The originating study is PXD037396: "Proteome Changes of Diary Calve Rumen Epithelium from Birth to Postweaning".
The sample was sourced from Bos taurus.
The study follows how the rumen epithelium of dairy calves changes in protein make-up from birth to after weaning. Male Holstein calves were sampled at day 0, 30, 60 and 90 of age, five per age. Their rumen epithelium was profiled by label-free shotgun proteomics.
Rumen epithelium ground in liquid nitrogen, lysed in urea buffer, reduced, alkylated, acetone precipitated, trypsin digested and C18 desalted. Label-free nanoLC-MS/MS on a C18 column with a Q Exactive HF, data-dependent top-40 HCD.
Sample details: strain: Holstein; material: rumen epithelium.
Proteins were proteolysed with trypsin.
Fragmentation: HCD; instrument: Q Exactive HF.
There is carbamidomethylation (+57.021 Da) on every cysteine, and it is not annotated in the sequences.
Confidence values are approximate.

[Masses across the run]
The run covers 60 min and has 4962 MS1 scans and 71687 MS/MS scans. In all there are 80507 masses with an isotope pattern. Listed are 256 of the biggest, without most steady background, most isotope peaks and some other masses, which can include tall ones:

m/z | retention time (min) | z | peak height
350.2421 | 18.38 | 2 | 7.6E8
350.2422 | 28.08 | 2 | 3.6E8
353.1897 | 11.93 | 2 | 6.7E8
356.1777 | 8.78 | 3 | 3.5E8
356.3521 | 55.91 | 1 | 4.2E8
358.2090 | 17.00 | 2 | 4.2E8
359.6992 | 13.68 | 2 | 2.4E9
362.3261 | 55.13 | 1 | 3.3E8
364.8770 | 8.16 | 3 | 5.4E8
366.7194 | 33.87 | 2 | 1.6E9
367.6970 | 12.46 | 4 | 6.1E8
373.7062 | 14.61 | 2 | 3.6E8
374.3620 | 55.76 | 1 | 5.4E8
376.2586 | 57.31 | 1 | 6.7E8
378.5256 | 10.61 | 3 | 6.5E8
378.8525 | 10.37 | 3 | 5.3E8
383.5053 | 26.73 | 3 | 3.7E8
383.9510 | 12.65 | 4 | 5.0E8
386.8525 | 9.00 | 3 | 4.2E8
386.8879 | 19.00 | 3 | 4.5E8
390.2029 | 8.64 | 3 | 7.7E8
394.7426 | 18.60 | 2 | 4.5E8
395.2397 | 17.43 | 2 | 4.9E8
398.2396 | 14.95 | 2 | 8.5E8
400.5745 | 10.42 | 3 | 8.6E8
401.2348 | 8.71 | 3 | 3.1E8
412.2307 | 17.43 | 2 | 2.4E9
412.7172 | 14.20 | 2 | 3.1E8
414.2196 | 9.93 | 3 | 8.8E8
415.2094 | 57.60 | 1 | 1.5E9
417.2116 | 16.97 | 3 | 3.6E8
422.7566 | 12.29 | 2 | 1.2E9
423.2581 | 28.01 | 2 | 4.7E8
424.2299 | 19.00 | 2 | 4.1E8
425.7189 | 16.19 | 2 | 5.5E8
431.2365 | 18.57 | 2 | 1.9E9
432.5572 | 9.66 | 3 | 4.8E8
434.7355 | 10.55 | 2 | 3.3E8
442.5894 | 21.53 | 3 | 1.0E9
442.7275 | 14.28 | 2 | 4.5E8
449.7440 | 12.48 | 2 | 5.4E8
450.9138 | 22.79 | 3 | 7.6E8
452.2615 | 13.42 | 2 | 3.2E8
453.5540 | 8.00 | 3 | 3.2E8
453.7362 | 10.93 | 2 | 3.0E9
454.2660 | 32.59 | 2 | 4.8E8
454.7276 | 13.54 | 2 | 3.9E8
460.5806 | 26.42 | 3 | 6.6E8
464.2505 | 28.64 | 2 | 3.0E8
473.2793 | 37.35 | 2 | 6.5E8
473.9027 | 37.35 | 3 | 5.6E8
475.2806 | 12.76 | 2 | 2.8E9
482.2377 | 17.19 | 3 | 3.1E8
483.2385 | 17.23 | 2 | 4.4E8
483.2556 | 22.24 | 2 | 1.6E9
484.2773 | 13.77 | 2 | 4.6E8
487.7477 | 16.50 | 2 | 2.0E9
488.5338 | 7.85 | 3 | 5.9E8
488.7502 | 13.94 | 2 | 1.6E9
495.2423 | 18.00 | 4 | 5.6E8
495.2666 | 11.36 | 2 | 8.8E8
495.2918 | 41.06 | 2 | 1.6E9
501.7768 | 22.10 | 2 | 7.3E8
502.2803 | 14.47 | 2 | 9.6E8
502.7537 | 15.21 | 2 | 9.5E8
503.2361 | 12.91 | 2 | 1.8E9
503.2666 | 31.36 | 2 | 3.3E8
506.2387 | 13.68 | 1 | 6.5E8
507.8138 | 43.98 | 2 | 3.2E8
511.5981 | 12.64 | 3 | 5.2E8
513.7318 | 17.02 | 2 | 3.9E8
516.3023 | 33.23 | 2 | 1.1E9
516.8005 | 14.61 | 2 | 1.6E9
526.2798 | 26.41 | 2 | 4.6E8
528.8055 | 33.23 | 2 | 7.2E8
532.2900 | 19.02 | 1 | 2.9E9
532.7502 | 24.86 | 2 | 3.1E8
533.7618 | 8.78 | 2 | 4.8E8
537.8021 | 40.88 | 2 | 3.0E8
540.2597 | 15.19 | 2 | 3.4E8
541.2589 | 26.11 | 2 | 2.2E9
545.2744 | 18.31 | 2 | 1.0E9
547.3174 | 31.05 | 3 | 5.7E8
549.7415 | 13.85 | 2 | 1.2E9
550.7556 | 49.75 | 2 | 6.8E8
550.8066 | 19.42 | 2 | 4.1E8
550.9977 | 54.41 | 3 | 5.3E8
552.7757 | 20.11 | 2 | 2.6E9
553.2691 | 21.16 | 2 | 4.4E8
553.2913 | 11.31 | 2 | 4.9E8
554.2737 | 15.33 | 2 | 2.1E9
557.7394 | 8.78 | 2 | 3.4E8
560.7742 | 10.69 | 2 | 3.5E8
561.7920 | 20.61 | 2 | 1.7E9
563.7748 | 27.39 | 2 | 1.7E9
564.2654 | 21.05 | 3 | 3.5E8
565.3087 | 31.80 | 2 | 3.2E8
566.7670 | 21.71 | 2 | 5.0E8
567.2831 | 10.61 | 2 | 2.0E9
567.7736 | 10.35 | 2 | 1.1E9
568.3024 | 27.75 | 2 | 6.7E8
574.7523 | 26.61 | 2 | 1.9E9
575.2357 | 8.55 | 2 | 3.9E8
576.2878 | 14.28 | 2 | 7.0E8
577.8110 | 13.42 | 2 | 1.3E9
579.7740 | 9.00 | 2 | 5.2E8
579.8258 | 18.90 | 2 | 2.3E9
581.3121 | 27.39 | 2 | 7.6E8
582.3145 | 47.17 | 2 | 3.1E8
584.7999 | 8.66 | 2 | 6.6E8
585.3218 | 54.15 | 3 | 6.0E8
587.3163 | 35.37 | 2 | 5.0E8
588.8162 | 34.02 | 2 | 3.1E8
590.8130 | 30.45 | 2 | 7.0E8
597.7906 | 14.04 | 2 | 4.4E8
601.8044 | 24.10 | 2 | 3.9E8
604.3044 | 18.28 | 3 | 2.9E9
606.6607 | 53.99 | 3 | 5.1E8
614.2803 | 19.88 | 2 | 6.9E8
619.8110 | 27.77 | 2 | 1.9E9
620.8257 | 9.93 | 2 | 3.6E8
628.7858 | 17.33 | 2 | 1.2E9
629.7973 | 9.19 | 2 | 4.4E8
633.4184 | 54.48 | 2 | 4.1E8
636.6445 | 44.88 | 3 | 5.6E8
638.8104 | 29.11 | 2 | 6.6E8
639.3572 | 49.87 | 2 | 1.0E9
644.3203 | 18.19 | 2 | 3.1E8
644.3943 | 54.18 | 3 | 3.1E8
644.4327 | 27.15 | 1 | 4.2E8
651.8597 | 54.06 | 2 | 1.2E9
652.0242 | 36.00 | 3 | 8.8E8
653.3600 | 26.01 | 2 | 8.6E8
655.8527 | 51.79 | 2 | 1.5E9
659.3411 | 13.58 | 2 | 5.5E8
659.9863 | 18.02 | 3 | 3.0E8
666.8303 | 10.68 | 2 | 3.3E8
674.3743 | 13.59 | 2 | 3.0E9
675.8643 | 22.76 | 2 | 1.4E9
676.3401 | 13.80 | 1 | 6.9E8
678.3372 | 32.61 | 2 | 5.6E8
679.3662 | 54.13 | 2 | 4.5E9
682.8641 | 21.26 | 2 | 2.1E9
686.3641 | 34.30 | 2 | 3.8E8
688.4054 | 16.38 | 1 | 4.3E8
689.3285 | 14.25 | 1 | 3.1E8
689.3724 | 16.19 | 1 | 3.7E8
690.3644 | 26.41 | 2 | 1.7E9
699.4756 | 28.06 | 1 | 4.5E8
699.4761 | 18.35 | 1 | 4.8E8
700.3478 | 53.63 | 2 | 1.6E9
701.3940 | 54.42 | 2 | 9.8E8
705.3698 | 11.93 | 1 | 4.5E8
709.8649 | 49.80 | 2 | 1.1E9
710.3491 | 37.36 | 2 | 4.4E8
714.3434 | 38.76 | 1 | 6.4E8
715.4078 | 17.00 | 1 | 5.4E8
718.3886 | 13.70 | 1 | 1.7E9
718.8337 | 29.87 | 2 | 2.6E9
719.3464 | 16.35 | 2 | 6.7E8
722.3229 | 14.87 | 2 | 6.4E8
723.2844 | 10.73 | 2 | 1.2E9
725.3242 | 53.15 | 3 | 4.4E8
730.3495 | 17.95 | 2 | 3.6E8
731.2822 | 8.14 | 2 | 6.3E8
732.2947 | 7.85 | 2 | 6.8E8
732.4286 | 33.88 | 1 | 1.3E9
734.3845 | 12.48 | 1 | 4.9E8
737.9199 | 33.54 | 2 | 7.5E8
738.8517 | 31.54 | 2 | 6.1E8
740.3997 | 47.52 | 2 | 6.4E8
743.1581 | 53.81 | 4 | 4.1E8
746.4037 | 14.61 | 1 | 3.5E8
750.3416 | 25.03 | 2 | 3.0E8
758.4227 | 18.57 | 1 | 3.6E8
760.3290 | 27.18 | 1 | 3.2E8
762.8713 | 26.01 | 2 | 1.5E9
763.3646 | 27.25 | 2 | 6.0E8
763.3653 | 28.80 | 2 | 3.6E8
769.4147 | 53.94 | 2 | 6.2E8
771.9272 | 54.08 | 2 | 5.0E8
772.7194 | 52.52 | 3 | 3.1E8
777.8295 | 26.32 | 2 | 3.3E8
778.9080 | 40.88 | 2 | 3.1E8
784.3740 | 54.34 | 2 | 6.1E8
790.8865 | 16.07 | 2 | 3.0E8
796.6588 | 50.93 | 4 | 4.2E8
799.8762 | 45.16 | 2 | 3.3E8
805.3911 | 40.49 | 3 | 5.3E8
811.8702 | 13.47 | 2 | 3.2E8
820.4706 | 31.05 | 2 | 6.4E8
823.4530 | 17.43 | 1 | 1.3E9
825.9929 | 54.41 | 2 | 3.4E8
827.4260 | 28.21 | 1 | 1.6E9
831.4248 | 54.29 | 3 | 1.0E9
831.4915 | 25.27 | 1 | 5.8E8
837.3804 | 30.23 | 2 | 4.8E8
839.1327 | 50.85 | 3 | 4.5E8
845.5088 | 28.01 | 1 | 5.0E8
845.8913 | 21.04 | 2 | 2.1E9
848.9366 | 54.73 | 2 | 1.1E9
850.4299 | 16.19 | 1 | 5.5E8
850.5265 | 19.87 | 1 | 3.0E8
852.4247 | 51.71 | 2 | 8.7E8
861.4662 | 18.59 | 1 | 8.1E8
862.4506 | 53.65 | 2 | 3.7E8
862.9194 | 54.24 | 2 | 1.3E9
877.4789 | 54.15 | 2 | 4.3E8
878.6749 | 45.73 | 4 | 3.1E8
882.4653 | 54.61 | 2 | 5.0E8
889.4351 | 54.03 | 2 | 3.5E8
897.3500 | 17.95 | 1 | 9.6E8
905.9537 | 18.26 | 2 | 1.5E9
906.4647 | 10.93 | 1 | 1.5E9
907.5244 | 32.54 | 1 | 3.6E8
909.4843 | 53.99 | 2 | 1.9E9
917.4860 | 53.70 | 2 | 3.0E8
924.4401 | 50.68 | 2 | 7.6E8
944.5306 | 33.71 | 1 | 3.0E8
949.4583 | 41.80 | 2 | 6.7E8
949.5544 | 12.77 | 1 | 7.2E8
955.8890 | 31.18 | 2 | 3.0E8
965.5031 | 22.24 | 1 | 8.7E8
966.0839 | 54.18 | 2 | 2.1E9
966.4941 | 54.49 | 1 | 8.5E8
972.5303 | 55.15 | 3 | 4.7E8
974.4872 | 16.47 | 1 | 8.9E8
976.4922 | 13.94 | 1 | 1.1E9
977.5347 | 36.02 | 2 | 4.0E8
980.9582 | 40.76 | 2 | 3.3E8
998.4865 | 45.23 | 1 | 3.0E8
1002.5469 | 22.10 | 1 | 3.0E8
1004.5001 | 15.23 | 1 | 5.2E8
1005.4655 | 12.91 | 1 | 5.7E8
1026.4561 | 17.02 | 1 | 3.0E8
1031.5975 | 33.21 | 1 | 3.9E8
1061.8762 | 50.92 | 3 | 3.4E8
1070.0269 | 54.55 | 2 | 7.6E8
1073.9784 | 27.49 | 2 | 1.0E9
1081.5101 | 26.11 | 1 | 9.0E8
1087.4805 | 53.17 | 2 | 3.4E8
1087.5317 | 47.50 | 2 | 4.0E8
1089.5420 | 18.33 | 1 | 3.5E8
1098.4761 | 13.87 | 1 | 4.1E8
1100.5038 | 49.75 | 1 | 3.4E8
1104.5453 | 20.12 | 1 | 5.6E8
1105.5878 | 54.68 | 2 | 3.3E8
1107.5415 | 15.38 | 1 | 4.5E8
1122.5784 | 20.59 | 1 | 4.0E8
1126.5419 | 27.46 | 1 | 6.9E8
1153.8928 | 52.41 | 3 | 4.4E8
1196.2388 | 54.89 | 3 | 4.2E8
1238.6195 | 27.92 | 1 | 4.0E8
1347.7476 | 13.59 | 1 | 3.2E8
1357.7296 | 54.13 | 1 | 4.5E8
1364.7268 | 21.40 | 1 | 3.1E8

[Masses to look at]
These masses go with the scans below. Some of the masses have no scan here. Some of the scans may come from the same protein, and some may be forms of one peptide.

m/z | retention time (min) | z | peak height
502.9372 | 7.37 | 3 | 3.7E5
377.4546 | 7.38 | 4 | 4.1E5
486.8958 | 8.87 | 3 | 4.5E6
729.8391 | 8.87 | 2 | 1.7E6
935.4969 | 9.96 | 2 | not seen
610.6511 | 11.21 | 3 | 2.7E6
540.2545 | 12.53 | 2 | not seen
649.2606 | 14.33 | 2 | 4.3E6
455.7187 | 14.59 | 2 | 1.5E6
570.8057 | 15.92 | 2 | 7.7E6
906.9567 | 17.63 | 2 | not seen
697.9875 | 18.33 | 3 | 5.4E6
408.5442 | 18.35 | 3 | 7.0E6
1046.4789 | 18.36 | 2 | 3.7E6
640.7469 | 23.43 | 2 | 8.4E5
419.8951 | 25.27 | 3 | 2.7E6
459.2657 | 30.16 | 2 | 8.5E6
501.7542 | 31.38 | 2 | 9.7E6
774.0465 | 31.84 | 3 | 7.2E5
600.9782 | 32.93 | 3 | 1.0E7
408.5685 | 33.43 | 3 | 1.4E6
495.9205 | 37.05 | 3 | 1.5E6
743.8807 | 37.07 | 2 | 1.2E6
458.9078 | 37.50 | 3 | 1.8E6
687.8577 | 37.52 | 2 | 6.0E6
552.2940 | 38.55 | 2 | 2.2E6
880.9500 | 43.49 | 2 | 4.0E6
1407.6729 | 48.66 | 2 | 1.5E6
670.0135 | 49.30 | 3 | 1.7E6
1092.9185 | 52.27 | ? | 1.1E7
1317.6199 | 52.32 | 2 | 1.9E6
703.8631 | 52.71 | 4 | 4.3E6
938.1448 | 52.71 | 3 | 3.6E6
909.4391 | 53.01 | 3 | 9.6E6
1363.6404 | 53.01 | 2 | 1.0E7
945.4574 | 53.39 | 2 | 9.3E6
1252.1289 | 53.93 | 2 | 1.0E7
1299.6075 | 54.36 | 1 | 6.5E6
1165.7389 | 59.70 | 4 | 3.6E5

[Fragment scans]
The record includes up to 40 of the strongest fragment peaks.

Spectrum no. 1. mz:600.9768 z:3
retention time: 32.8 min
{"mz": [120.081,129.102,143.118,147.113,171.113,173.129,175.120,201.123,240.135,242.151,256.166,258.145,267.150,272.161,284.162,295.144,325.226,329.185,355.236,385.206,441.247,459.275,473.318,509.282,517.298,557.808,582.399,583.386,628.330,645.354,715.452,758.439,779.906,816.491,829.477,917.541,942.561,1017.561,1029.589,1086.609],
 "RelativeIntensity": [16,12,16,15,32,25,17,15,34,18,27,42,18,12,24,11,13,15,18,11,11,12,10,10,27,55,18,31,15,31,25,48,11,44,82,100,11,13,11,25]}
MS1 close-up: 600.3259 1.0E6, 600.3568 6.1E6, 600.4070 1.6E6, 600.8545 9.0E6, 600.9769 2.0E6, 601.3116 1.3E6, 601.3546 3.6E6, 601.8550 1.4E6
ID: FFYAGTPPAGPAAAAHVR
Probability correct: 60%
Not ruled out: none
Peak assignments: y12^2 557.81; a2 267.15; y1 175.12; imm(F) 120.08; y14-NH3^2 628.33; y11 1017.56; b2 295.14; y11^2 509.28

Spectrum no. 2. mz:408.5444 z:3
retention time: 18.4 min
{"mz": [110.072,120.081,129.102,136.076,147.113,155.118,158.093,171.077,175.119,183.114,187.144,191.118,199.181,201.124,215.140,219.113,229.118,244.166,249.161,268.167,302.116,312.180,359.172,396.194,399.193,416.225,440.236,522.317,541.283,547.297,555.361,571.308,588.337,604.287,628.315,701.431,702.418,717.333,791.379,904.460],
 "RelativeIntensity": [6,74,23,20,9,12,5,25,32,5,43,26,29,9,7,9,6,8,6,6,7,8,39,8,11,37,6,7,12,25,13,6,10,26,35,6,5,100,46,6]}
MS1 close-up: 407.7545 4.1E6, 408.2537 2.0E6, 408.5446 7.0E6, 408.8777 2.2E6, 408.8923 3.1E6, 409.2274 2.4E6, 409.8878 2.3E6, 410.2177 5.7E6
ID: FATLYSTQHR
Probability correct: 99%
Not ruled out: none
Peak assignments: imm(F) 120.08; y6 791.38; y5 628.32; y1 175.12; a2 191.12; imm(Y) 136.08; y4 541.28; b2 219.11; y6^2 396.19; y2 312.18; y7 904.46; y3 440.24; imm(H) 110.07; y1-NH3 158.09

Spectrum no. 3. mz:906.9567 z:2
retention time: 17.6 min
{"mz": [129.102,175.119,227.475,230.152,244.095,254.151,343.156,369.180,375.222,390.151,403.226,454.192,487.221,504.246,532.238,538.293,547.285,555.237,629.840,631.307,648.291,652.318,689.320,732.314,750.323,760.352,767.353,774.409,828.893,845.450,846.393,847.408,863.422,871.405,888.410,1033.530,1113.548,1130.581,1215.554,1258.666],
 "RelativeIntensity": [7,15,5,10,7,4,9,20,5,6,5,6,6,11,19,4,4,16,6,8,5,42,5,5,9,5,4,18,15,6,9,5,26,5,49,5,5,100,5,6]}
ID: [Gln->pyro-Glu]-QVDQTKPSTAPASGSSLR
Probability correct: 90%
Not ruled out: none
Peak assignments: y12 1130.58; y8 774.41; b5 555.24; y1 175.12; y9 845.45; b4 454.19; y13 1258.67; y13^2 629.84; y11 1033.53; y12-NH3 1113.55

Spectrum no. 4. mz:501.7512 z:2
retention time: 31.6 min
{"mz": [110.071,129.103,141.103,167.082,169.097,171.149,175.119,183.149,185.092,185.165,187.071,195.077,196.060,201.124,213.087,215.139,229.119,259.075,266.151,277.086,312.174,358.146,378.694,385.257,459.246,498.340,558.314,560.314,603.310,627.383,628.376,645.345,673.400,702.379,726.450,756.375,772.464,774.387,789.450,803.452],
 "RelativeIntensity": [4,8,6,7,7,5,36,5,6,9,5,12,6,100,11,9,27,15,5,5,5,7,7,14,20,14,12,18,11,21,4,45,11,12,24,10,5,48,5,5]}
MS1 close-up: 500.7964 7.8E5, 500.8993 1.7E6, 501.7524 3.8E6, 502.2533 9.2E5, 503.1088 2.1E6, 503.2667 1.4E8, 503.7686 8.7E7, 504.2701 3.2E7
ID: DLESVFHR
Probability correct: 99%
Not ruled out: none
Peak assignments: a2 201.12; y6 774.39; y5 645.35; y1 175.12; b2 229.12; y3 459.25; y4 558.31; y6-H2O 756.38; y6-H2O^2 378.69; y2 312.17; imm(H) 110.07

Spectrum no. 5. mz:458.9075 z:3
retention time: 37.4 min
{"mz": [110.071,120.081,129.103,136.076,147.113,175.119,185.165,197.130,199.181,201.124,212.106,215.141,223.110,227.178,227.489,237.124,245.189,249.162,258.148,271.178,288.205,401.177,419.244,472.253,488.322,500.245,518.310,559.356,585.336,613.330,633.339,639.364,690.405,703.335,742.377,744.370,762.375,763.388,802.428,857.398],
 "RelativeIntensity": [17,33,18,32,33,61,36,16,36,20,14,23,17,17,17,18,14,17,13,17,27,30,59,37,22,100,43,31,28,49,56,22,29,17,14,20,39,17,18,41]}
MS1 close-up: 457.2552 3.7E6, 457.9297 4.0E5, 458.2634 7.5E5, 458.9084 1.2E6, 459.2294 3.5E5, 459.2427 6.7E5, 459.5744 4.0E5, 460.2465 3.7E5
ID: DREVIEDVMLR
Probability correct: 99%
Not ruled out: none
Peak assignments: b4 500.25; y1 175.12; y3 419.24; y5 633.34; b5 613.33; y4 518.31; b7 857.40; y6 762.38; a4 472.25; b3 401.18; a5 585.34; y2 288.21; y6-H2O 744.37; y2-NH3 271.18; b6 742.38

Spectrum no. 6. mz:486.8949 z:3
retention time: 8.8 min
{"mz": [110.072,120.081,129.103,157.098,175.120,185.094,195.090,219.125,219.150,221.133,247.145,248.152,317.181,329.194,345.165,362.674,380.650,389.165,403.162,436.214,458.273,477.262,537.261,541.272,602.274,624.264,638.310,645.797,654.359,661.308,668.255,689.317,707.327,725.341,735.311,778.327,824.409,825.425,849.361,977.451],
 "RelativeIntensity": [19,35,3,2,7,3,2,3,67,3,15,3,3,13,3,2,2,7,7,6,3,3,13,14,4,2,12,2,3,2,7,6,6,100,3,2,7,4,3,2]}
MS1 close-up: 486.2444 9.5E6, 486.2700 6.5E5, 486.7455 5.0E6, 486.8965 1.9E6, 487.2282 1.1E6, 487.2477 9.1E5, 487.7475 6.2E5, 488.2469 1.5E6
ID: HGGQCQHLPDGPR
Probability correct: 99%
Not ruled out: none
Peak assignments: imm(H) 110.07; y5 541.27; y3 329.19; b7^2 403.16; y1 175.12; b6 668.26; y6 654.36; y12^2 661.31; b2 195.09

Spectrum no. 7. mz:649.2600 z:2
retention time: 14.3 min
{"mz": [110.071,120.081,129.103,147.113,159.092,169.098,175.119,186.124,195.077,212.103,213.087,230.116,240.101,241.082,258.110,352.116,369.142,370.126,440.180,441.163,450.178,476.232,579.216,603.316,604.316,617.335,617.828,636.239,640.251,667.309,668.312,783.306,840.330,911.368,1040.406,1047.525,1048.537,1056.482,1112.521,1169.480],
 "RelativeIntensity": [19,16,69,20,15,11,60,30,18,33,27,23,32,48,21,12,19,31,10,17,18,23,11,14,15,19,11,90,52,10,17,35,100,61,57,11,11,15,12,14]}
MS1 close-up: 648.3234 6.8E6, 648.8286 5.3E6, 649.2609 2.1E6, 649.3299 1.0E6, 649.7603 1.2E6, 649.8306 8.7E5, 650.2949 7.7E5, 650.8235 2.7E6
ID: QEEAGFGECDR
Probability correct: 99%
Not ruled out: none
Peak assignments: y7 840.33; y5 636.24; y8 911.37; y1 175.12; y9 1040.41; parent-H2O^2 640.25; b2-NH3 241.08; y6 783.31; b2-H2O 240.10; b3-NH3 370.13; a2 230.12; b2 258.11; b3-H2O 369.14; y3 450.18; b4-NH3 441.16; imm(F) 120.08; y4 579.22; b4-H2O 440.18

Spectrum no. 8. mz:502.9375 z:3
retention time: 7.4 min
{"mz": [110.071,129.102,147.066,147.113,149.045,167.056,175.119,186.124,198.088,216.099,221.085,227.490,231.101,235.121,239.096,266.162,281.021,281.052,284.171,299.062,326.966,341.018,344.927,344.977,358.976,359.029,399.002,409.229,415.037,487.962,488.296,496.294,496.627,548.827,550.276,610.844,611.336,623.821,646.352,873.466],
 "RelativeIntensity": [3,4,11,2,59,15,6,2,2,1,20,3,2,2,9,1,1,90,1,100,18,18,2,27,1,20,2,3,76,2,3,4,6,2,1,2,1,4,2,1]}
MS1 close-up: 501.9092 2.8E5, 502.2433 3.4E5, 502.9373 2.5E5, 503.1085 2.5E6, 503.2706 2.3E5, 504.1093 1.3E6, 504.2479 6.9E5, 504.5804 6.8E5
ID: AGSAPHLTHHTLHK
Probability correct: 90%
Not ruled out: none
Peak assignments: y1-H2O 129.10; imm(H) 110.07; y10^2 610.84; b3-H2O 198.09; y1 147.11; y11^2 646.35; y2 284.17; y2-H2O 266.16; y7 873.47; b3 216.10

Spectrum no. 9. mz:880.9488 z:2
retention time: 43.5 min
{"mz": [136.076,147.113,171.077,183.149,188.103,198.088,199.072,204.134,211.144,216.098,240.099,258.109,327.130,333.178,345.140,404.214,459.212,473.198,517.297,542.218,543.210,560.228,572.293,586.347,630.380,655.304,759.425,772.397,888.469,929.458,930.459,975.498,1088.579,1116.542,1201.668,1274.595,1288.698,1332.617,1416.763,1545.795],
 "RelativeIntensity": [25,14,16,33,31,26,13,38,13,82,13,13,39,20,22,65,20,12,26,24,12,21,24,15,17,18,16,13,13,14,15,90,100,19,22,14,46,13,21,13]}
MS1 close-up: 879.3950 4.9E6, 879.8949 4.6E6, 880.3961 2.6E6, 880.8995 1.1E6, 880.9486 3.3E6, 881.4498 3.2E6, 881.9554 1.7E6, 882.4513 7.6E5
ID: NTEQSIISEELIAEGK
Probability correct: 99%
Not ruled out: none
Peak assignments: y10 1088.58; y9 975.50; b2 216.10; y4 404.21; y12 1288.70; b3-H2O 327.13; y2 204.13; a2 188.10; y5 517.30; b2-H2O 198.09; b5-H2O 542.22; b3 345.14; y11 1201.67; b5 560.23; y13 1416.76; internal ISEE 459.21; y3 333.18; b6-H2O 655.30; y6 630.38; y7 759.43; y1 147.11; y14 1545.80; internal EQ-H2O 240.10; y8 888.47; b2-NH3 199.07; internal EQ 258.11; b5-NH3 543.21; b4 473.20

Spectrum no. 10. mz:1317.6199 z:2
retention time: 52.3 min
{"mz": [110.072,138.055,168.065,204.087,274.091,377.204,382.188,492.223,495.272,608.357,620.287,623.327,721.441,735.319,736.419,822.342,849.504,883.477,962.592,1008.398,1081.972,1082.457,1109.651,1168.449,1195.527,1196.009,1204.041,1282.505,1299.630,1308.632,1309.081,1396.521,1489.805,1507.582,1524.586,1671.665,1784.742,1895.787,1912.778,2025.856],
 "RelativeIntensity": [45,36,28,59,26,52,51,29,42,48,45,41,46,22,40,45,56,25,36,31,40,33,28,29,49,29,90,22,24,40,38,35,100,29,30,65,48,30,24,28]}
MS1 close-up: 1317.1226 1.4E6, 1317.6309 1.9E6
ID: LLPFHLQLFQNNCGESDQDTEK isolated at M+1
Probability correct: 99%
Not ruled out: none
Peak assignments: y20^2 1204.04; y14 1671.67; b7 849.50; y3 377.20; internal PFH 382.19; y20-NH3^2 1195.53; y15 1784.74; b5 608.36; b6 721.44; y7 822.34; y5 620.29; imm(H) 110.07; internal LPFH 495.27; internal PFHLQ 623.33; internal PFHLQL 736.42; y18^2 1081.97; b8 962.59; y12 1396.52; y9 1008.40; y16-NH3 1895.79; y13 1524.59; y10 1168.45; y13-NH3 1507.58; y4 492.22; y17 2025.86; b9 1109.65; y16 1912.78; y6 735.32; y11 1282.51

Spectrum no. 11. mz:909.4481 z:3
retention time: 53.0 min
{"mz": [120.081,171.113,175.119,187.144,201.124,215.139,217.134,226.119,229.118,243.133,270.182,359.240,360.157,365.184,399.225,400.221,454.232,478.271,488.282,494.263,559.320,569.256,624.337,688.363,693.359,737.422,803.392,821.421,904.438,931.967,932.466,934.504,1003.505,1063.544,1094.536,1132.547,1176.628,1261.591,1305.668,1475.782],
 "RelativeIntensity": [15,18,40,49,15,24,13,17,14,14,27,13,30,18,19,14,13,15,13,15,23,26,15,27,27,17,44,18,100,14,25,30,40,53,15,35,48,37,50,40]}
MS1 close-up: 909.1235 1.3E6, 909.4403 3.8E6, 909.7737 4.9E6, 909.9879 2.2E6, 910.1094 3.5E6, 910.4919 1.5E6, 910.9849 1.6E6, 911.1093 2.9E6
ID: GLVEPQIDDPNSSLEEVTDEAEAIR
Probability correct: 90%
Not ruled out: none
Peak assignments: y8 904.44; y7 803.39; y9 1003.51; y1 175.12; y11 1261.59; y10 1132.55; b3 270.18; y6 688.36; internal PQIDD 569.26; y5 559.32; b4 399.23; b2 171.11; internal PQ 226.12; b7 737.42; internal SL 201.12; b6 624.34; b5-H2O 478.27; internal LE 243.13; internal VE 229.12; y3 359.24; y4 488.28; internal VEPQ 454.23
Another precursor seems to contribute: TLQGLEIELQSQLSMK, charge 2, m/z 909.49; its peaks: b2 215.14; y3 365.18; b4 400.22; y6 693.36; y7 821.42; y8 934.50; y9 1063.54; y10 1176.63; y11 1305.67; y13 1475.78

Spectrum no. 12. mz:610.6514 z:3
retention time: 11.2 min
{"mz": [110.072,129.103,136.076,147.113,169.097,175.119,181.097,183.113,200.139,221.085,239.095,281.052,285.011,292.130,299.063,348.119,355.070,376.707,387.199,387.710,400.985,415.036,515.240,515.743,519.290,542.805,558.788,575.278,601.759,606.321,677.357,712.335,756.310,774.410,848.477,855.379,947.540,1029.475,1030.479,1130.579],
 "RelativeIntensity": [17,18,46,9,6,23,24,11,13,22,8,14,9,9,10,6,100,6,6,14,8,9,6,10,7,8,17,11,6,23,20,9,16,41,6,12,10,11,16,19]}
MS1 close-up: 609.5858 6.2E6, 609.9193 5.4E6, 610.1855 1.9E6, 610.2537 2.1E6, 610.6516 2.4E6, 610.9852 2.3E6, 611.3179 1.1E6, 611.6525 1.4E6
Relative to scan 3, the neutral mass is about 17.03 Da heavier. Shared peaks include scan 3's y1, y8 and y12.
ID: QVDQTKPSTAPASGSSLR
Probability correct: 90%
Not ruled out: none
Peak assignments: y8 774.41; y6 606.32; y1 175.12; y7 677.36; y12 1130.58; y8^2 387.71; a2 200.14; y5 519.29
Another precursor seems to contribute: YQCACNPGYHSTPDR, charge 3, m/z 609.25; its peaks: b2 292.13; y3 387.20; y5 575.28; y6 712.34; y9 1029.48

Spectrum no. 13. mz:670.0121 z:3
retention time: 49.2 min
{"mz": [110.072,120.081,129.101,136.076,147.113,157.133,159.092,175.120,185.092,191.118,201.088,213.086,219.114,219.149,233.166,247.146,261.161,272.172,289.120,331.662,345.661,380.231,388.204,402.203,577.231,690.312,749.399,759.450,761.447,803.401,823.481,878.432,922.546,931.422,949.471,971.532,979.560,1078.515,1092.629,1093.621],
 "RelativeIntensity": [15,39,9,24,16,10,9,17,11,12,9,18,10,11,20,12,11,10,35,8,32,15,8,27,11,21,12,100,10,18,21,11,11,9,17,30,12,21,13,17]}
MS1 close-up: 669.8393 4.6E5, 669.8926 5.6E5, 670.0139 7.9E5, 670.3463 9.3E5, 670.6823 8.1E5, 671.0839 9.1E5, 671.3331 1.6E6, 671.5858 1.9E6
ID: HACHALLYAPDPGLLFGR
Probability correct: 90%
Not ruled out: none
Peak assignments: y7 759.45; imm(F) 120.08; b5^2 289.12; b6^2 345.66; y9 971.53; b7^2 402.20; imm(Y) 136.08; b6 690.31; internal LF-CO 233.17; internal PD 213.09; b7 803.40; y1 175.12; imm(H) 110.07; y7^2 380.23; internal PD-CO 185.09; b5 577.23; internal LF 261.16

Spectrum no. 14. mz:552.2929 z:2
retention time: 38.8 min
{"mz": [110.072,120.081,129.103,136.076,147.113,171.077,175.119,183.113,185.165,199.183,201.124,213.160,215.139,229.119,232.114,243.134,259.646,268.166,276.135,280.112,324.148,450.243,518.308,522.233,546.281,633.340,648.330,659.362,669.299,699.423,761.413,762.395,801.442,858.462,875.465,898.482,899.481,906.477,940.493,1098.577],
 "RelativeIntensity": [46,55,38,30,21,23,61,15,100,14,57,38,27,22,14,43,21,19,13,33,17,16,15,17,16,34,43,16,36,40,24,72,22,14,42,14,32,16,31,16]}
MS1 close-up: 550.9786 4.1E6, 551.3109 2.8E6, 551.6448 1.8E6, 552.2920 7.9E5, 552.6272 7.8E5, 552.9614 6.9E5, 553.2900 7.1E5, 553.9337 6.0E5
Compared with scan 5, this peptide measures about 271.13 Da lighter. Recurring here: scan 5's y1, y4 and y5. Shifted by that mass: scan 5's b4 to 229.12 (b2 here).
ID: EVIEDVMLR
Probability correct: 99%
Not ruled out: none
Peak assignments: y1 175.12; a2 201.12; y7 875.47; y5 633.34; b2 229.12; y4 518.31

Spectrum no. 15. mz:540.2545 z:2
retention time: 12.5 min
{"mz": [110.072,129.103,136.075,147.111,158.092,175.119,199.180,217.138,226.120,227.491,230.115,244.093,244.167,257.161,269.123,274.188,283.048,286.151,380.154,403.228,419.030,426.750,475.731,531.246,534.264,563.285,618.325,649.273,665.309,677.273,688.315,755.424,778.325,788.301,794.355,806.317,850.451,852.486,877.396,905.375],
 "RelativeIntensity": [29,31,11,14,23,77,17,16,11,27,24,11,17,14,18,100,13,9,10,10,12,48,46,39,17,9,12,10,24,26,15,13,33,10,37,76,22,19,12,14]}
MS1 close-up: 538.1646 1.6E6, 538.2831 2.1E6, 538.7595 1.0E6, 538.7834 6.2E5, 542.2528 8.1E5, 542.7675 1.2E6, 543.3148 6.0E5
ID: EREMMEVR
Probability correct: 99%
Not ruled out: none
Peak assignments: y2 274.19; y1 175.12; b6 806.32; y7^2 475.73; parent-H2O^2 531.25; y6 794.36; a6 778.33; b5 677.27; y5 665.31; y1-NH3 158.09; b2-NH3 269.12; y4 534.26; b7 905.38; y2-NH3 257.16; y3 403.23; b6-H2O 788.30; b2 286.15

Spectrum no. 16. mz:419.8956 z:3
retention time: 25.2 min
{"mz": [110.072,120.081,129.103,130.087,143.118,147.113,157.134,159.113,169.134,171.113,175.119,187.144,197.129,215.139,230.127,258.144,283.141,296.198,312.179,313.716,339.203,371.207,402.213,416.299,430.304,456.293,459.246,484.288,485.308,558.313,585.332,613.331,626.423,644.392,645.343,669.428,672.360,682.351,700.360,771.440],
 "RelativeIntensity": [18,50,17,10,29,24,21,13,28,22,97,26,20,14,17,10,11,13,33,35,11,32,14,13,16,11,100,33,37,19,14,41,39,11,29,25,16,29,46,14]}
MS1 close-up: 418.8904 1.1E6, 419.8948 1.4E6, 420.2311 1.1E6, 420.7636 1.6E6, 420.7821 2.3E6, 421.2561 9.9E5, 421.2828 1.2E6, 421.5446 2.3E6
Compared with scan 4, the neutral mass is about 255.18 Da heavier. Shared peaks include scan 4's y1, y2, y3, y4 and y5. Moved by the same mass: scan 4's b2 to 484.29 (b4 here).
ID: VRDLESVFHR
Probability correct: 99%
Not ruled out: none
Peak assignments: y3 459.25; y1 175.12; b2-NH3^2 120.08; b6 700.36; b5 613.33; y2 312.18; b4 484.29; b3 371.21; y5 645.34; b6-H2O 682.35; y4 558.31; imm(H) 110.07; y3^2 230.13; a5 585.33; a4 456.29

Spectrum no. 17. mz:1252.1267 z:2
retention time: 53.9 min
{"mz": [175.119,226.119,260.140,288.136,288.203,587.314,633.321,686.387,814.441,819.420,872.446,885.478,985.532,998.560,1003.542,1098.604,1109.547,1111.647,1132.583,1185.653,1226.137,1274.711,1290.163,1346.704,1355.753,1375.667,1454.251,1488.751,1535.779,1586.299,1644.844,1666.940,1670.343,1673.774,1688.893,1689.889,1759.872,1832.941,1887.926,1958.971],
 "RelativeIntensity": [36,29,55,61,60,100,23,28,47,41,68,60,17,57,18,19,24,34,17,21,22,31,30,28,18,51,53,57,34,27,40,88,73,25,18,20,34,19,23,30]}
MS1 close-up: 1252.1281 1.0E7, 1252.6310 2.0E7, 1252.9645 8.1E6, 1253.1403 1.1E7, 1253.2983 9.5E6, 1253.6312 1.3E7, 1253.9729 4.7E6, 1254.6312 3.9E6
ID: ALTPQCGSGDELYIIAGAVPSDLR
Probability correct: 99%
Not ruled out: none
Peak assignments: y5 587.31; y9 885.48; y2 288.20; y10 998.56; y8 814.44; y1 175.12; y11 1111.65; y12 1274.71; y6 686.39; y21^2 1109.55; y16 isotope 1689.89; y18 1832.94; y16 1688.89

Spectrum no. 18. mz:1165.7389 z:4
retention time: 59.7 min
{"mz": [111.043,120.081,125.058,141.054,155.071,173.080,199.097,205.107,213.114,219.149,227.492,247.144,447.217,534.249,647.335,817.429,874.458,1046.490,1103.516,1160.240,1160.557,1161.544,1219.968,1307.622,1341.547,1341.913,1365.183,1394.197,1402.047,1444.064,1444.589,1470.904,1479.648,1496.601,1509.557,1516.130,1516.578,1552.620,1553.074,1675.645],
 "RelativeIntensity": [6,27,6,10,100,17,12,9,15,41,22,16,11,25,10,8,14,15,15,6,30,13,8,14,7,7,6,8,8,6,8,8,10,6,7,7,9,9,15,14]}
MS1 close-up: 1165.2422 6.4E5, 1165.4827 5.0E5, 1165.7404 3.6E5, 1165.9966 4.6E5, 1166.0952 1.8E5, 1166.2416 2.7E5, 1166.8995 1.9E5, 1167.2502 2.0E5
ID: no peptide assigned

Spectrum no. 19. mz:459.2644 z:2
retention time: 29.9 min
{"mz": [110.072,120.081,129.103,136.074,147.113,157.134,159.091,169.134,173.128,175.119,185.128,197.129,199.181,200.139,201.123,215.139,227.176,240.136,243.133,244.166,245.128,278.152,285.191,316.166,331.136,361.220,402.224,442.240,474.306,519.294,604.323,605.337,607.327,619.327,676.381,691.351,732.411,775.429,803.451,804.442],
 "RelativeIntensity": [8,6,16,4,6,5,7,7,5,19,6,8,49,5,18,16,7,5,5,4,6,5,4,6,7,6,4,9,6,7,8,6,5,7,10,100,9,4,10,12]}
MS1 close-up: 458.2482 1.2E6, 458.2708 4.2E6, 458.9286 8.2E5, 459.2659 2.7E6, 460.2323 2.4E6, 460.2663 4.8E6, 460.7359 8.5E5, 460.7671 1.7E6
ID: LISGWVSR
Probability correct: 99%
Not ruled out: none
Peak assignments: y6 691.35; a2 199.18; y1 175.12; internal IS 201.12; y7 804.44; y5 604.32; b2 227.18; imm(W) 159.09; y3 361.22; y2-NH3 245.13; internal IS-CO 173.13

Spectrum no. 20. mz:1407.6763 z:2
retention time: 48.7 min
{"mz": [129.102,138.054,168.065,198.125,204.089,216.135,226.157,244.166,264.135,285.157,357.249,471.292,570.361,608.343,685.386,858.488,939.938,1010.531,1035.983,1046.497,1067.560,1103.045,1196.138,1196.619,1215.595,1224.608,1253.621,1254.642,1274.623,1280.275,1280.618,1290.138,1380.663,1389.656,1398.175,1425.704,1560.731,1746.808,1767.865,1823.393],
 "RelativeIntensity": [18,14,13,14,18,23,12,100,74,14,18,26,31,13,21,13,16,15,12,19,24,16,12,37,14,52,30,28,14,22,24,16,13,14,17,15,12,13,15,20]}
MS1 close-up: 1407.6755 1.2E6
ID: unidentified

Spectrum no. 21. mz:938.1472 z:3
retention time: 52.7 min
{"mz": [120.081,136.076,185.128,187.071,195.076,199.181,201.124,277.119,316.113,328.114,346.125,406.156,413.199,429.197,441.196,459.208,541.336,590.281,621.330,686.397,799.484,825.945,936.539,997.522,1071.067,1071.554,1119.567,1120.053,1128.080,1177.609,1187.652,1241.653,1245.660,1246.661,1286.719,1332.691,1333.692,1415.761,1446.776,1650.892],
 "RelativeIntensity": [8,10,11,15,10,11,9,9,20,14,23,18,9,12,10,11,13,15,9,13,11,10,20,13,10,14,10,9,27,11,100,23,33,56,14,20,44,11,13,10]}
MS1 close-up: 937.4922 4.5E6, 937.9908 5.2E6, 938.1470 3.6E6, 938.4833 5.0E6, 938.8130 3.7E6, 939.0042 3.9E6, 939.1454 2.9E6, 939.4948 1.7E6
ID: ETDLVNFDDIASSENLLHLTANRPK
Probability correct: 90%
Not ruled out: none
Peak assignments: y24-NH3^2 1333.69; y20^2 1128.08; b3 346.13; y8 936.54; b3-H2O 328.11; y6 686.40; y18^2 997.52; b4 459.21; y7 799.48; y21^2 1177.61; y15^2 825.95; y20-NH3^2 1119.57; y19^2 1071.07; b4-H2O 441.20; y15 1650.89; imm(F) 120.08
Another precursor seems to contribute: GEELLSPLNLEQAAYAR, charge 2, m/z 937.49; its peaks: b2 187.07; b3 316.11; b4 429.20; y11 1245.66; y12 1332.69

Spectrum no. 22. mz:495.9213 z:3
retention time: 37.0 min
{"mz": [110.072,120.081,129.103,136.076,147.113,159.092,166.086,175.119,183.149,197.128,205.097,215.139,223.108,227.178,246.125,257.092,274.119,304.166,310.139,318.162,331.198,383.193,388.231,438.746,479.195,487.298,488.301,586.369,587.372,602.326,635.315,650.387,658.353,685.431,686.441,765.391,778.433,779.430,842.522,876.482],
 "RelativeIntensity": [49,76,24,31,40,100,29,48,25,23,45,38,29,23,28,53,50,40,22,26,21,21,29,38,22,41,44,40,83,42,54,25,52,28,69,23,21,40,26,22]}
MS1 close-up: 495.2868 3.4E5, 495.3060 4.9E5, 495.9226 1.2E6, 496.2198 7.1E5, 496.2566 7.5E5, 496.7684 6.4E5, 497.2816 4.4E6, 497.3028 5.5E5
ID: NSQLTFHPVWEK
Probability correct: 60%
Not ruled out: none
Peak assignments: imm(W) 159.09; imm(F) 120.08; y5 658.35; imm(H) 110.07; y1 147.11; y3-NH3^2 223.11; y1-H2O 129.10

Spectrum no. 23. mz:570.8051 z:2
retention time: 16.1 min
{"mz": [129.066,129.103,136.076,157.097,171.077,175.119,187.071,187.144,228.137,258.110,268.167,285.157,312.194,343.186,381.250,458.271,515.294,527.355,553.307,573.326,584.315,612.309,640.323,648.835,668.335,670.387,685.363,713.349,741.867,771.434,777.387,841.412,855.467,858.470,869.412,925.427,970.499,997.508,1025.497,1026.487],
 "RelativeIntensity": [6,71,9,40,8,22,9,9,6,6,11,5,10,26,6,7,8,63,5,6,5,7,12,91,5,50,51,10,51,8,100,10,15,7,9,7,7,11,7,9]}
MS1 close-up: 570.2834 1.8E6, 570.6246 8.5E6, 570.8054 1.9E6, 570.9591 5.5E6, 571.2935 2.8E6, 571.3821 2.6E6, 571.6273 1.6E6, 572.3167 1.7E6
ID: AGGPSTPLSPTR
Probability correct: 90%
Not ruled out: none
Peak assignments: y6 670.39; y1 175.12; y7 771.43; y8 858.47; b2 129.07

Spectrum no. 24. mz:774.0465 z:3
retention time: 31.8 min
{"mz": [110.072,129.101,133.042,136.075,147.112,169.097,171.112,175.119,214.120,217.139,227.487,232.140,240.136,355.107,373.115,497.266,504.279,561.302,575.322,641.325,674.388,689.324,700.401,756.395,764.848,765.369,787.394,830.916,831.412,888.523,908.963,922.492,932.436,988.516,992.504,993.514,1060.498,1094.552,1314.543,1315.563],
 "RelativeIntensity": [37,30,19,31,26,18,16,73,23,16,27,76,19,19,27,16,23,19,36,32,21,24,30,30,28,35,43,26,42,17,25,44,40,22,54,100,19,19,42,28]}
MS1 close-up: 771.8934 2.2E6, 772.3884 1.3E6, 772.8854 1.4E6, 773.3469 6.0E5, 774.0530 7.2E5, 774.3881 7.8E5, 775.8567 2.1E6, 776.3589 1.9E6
ID: LGCTAGVSPSFQQHCVASLATK isolated at M+1
Probability correct: 60%
Not ruled out: none
Peak assignments: y14^2 787.39; y15^2 isotope 831.41; imm(H) 110.07; y1-H2O 129.10; y15^2 830.92; y1 147.11; y17^2 908.96; imm(C(cam)) 133.04; b2 171.11

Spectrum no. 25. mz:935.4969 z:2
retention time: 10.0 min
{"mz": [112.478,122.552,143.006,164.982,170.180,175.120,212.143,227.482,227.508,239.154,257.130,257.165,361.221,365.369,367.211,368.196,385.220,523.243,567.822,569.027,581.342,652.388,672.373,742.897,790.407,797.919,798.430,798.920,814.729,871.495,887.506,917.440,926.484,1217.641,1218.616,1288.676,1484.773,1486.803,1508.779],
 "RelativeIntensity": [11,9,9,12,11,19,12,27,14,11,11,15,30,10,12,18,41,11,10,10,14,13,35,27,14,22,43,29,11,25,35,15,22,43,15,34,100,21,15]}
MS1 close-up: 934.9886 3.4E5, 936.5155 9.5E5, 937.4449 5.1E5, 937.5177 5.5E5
ID: KQQPVAGSADSKPVDVSR isolated at M+1
Probability correct: 90%
Not ruled out: none
Peak assignments: y15 1484.77; y12 1217.64; b3 385.22; y8 887.51; y6 672.37; y13 1288.68; y3 361.22; y15^2 742.90; y16-H2O^2 797.92; parent-NH3^2 926.48; y1 175.12; b3-NH3 368.20; b15 1508.78; b2 257.17; b5 581.34; b6 652.39; b3-H2O 367.21; b2-H2O 239.15

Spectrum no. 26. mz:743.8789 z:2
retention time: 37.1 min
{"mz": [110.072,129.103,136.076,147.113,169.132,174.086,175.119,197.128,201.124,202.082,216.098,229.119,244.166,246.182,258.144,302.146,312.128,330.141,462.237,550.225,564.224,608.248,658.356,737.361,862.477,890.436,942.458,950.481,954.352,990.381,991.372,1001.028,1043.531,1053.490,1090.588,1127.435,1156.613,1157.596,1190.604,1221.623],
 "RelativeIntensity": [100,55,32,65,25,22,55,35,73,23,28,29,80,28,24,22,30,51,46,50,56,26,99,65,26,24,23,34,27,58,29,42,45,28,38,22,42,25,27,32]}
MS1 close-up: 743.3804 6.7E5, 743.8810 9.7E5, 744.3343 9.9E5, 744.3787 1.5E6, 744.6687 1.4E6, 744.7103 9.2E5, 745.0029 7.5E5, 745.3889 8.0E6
ID: NSQLTFHPVWEK isolated at M+1
Probability correct: 99%
Not ruled out: none
Peak assignments: imm(H) 110.07; y5 658.36; y1 147.11; y1-H2O 129.10; b3 330.14; y3 462.24; y8 1043.53; y9 1156.61; b3-H2O 312.13; y2-H2O 258.14; b2 202.08; a3 302.15; a2 174.09

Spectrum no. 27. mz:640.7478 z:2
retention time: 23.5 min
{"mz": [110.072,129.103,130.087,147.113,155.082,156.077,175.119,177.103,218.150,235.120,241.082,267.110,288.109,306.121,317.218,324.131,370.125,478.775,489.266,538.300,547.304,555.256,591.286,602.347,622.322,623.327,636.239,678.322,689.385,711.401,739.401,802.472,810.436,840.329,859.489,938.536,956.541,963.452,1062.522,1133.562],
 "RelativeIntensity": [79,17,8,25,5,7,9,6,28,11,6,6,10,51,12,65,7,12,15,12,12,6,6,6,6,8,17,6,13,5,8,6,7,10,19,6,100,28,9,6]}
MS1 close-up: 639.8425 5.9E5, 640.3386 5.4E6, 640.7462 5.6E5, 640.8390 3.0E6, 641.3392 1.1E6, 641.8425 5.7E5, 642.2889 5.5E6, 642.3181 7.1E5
Compared with scan 7, the neutral mass is about 17.02 Da lighter. Shared peaks include scan 7's y1, y5 and y7. Moved by the same mass: that scan's b2 to 241.08.
ID: [Gln->pyro-Glu]-QEEAGFGECDR
Probability correct: 90%
Not ruled out: none
Peak assignments: y5 636.24; y7 840.33; y1 175.12; b3 370.13; b2 241.08
Another precursor seems to contribute: GEHPGLSIGDVAK, charge 2, m/z 640.34; its peaks: y1 147.11; y2 218.15; y3 317.22; b3 324.13; y5 489.27; b6 591.29; b7 678.32; y7 689.39; y8 802.47; y9 859.49; y10 956.54; b10 963.45; b11 1062.52; b12 1133.56

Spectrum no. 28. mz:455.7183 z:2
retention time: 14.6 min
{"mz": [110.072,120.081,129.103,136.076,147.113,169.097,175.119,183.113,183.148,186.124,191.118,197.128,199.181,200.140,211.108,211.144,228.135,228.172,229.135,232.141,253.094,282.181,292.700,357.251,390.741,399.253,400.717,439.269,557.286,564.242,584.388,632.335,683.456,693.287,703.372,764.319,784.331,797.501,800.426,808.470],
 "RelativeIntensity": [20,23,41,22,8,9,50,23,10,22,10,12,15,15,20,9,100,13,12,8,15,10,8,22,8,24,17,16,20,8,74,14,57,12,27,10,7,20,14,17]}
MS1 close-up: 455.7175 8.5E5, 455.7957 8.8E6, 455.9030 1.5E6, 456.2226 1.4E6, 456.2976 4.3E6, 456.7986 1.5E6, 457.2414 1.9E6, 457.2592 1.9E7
ID: SGDYALER
Probability correct: 60%
Not ruled out: none
Peak assignments: y1 175.12; imm(Y) 136.08

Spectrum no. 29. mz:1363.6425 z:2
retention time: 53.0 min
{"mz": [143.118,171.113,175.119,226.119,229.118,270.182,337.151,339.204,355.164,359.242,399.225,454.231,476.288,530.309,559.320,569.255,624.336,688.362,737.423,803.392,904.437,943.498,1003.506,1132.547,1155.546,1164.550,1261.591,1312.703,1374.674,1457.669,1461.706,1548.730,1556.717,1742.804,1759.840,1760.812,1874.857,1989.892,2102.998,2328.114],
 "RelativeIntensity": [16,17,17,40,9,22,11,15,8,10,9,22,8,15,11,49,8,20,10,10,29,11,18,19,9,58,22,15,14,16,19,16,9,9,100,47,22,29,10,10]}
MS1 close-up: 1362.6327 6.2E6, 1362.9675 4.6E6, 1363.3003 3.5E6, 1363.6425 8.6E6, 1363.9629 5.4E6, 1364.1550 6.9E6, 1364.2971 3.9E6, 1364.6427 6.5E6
The same neutral mass as scan 11, in a different charge state and at about the same time. The peaks in common include scan 11's y3, y5, y6, y7, y8, y9, y10 and y11.
ID: GLVEPQIDDPNSSLEEVTDEAEAIR
Probability correct: 90%
Not ruled out: none
Peak assignments: y16 1759.84; y21^2 1164.55; internal PQIDD 569.26; internal PQ 226.12; y18 1989.89; y8 904.44; y11 1261.59; internal VEPQ 454.23; y17 1874.86; b3 270.18; y6 688.36; y10 1132.55; y13 1461.71; y9 1003.51; b2 171.11; y1 175.12; a2 143.12; y14 1548.73; internal PQI 339.20; y12 1374.67; internal EPQ-H2O 337.15; y5 559.32; y19 2103.00; y7 803.39; y21 2328.11; y3 359.24; b7 737.42; internal VE 229.12; y16-NH3 1742.80; y21-H2O^2 1155.55; b4 399.23; b6 624.34; internal EPQ 355.16

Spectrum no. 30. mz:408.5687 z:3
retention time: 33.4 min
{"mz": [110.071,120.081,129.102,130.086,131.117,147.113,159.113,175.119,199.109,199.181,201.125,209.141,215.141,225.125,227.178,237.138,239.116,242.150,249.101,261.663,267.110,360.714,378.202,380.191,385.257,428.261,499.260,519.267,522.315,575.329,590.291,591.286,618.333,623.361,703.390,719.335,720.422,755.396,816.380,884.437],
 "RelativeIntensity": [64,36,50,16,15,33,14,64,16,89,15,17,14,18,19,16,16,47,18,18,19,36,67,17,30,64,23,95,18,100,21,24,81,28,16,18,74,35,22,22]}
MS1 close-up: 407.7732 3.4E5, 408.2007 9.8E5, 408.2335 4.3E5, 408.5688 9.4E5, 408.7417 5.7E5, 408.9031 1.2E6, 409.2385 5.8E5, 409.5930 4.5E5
ID: IILEHVSAWR
Probability correct: 99%
Not ruled out: none
Peak assignments: y4 519.27; a2 199.18; y5 618.33; y6^2 378.20; y1 175.12; imm(H) 110.07; y6 755.40; y8^2 499.26; y7 884.44; b2 227.18; internal LEH 380.19

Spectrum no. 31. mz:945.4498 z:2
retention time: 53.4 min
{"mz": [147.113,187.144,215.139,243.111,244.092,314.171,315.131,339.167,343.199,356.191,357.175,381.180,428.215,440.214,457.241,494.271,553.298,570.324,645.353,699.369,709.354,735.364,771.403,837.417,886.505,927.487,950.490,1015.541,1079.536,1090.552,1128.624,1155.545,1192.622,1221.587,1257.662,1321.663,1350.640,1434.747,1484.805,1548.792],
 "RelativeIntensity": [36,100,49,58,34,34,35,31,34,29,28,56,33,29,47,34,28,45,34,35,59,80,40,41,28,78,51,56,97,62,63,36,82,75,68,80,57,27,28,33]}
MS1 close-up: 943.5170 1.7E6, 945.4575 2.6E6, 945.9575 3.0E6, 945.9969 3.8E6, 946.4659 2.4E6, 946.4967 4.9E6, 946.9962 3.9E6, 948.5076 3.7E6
ID: [Acetyl]-SAIQNLHSFDPFADASK
Probability correct: 60%
Not ruled out: none
Peak assignments: y7 735.36; b10 1155.55; y1 147.11; b3 314.17

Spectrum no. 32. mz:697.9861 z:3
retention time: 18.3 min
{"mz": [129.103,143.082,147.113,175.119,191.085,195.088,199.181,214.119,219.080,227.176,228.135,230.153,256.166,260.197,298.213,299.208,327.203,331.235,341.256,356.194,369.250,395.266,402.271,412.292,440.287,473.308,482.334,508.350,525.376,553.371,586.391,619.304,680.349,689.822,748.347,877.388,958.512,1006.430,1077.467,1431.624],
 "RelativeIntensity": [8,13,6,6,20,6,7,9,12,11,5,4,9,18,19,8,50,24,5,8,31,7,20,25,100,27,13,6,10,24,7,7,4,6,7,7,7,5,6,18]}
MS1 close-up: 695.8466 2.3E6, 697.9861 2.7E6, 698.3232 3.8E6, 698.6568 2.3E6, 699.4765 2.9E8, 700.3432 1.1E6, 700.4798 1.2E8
ID: SMVNTKPEQAEEESEEVR
Probability correct: 90%
Not ruled out: none
Peak assignments: a2 191.09; y12 1431.62; b2 219.08; y7 877.39; y5 619.30; y6 748.35; y9 1077.47; y1 175.12; y8 1006.43

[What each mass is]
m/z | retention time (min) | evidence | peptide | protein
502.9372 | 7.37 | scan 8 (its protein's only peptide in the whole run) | AGSAPHLTHHTLHK | QTRT2 (rests on one peptide)
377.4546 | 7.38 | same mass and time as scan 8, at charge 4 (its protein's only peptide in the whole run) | AGSAPHLTHHTLHK | QTRT2 (rests on one peptide)
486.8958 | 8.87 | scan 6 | HGGQCQHLPDGPR | MUC4
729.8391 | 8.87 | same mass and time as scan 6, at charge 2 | HGGQCQHLPDGPR | MUC4
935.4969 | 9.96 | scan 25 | KQQPVAGSADSKPVDVSR isolated at M+1 | AIMP1
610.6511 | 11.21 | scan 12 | QVDQTKPSTAPASGSSLR | MUC4
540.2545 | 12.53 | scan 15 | EREMMEVR | LMNB2
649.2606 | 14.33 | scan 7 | QEEAGFGECDR | ENDOD1
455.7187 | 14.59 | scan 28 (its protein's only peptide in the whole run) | SGDYALER (uncertain) | SARDH, if the peptide is right (rests on one peptide)
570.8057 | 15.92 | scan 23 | AGGPSTPLSPTR | LMNB2
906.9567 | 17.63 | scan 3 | [Gln->pyro-Glu]-QVDQTKPSTAPASGSSLR | MUC4
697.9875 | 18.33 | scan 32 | SMVNTKPEQAEEESEEVR | CDC37
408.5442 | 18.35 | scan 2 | FATLYSTQHR | ENDOD1
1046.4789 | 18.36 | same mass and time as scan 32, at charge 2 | SMVNTKPEQAEEESEEVR | CDC37
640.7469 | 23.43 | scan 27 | [Gln->pyro-Glu]-QEEAGFGECDR | ENDOD1
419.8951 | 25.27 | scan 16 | VRDLESVFHR | LMNB2
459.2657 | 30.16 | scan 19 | LISGWVSR | XPO1
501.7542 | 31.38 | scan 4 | DLESVFHR | LMNB2
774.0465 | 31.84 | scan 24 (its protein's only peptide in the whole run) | LGCTAGVSPSFQQHCVASLATK isolated at M+1 (uncertain) | ITPK1, if the peptide is right (rests on one peptide)
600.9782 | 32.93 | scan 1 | FFYAGTPPAGPAAAAHVR (uncertain) | ENDOD1, if the peptide is right
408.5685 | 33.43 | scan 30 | IILEHVSAWR | COMMD9
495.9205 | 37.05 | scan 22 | NSQLTFHPVWEK (uncertain) | MUC4, if the peptide is right
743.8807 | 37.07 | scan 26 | NSQLTFHPVWEK isolated at M+1 | MUC4
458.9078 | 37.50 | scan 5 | DREVIEDVMLR | ENDOD1
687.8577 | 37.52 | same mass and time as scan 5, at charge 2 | DREVIEDVMLR | ENDOD1
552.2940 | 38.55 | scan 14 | EVIEDVMLR | ENDOD1
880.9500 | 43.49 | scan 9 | NTEQSIISEELIAEGK | NUDT5
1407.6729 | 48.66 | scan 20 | not assigned | -
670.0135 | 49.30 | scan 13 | HACHALLYAPDPGLLFGR | NUDT16
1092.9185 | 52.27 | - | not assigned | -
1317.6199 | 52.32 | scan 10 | LLPFHLQLFQNNCGESDQDTEK isolated at M+1 | ENDOD1
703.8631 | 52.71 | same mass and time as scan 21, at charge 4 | ETDLVNFDDIASSENLLHLTANRPK | CD2AP
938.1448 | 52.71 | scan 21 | ETDLVNFDDIASSENLLHLTANRPK | CD2AP
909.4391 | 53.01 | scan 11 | GLVEPQIDDPNSSLEEVTDEAEAIR | ENDOD1
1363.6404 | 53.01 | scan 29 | GLVEPQIDDPNSSLEEVTDEAEAIR | ENDOD1
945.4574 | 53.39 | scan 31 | [Acetyl]-SAIQNLHSFDPFADASK (uncertain) | EIF1, if the peptide is right
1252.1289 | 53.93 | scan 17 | ALTPQCGSGDELYIIAGAVPSDLR | ENDOD1
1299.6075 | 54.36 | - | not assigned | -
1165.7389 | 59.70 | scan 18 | not assigned | -

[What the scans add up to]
- Scans 2, 5, 7, 10, 11, 14, 17, 27 and 29: 7 peptides of ENDOD1 protein (ENDOD1, A7YY77). These scans cover residues 26-36, 65-74, 95-119, 185-208, 242-252 and 257-278 of its 500 residues. Scan 1 may belong here too.
- Scans 3, 6, 12 and 26: 3 peptides of Mucin 4, cell surface associated (MUC4, A0A3Q1MTB5). These scans cover residues 280-291, 970-987 and 1094-1106 of its 1175 residues. Scan 22 may belong here too.
- Scans 4, 15, 16 and 23: 4 peptides of Lamin-B2 (LMNB2, F1MJI7). These scans cover residues 33-44, 153-162 and 361-368 of its 628 residues.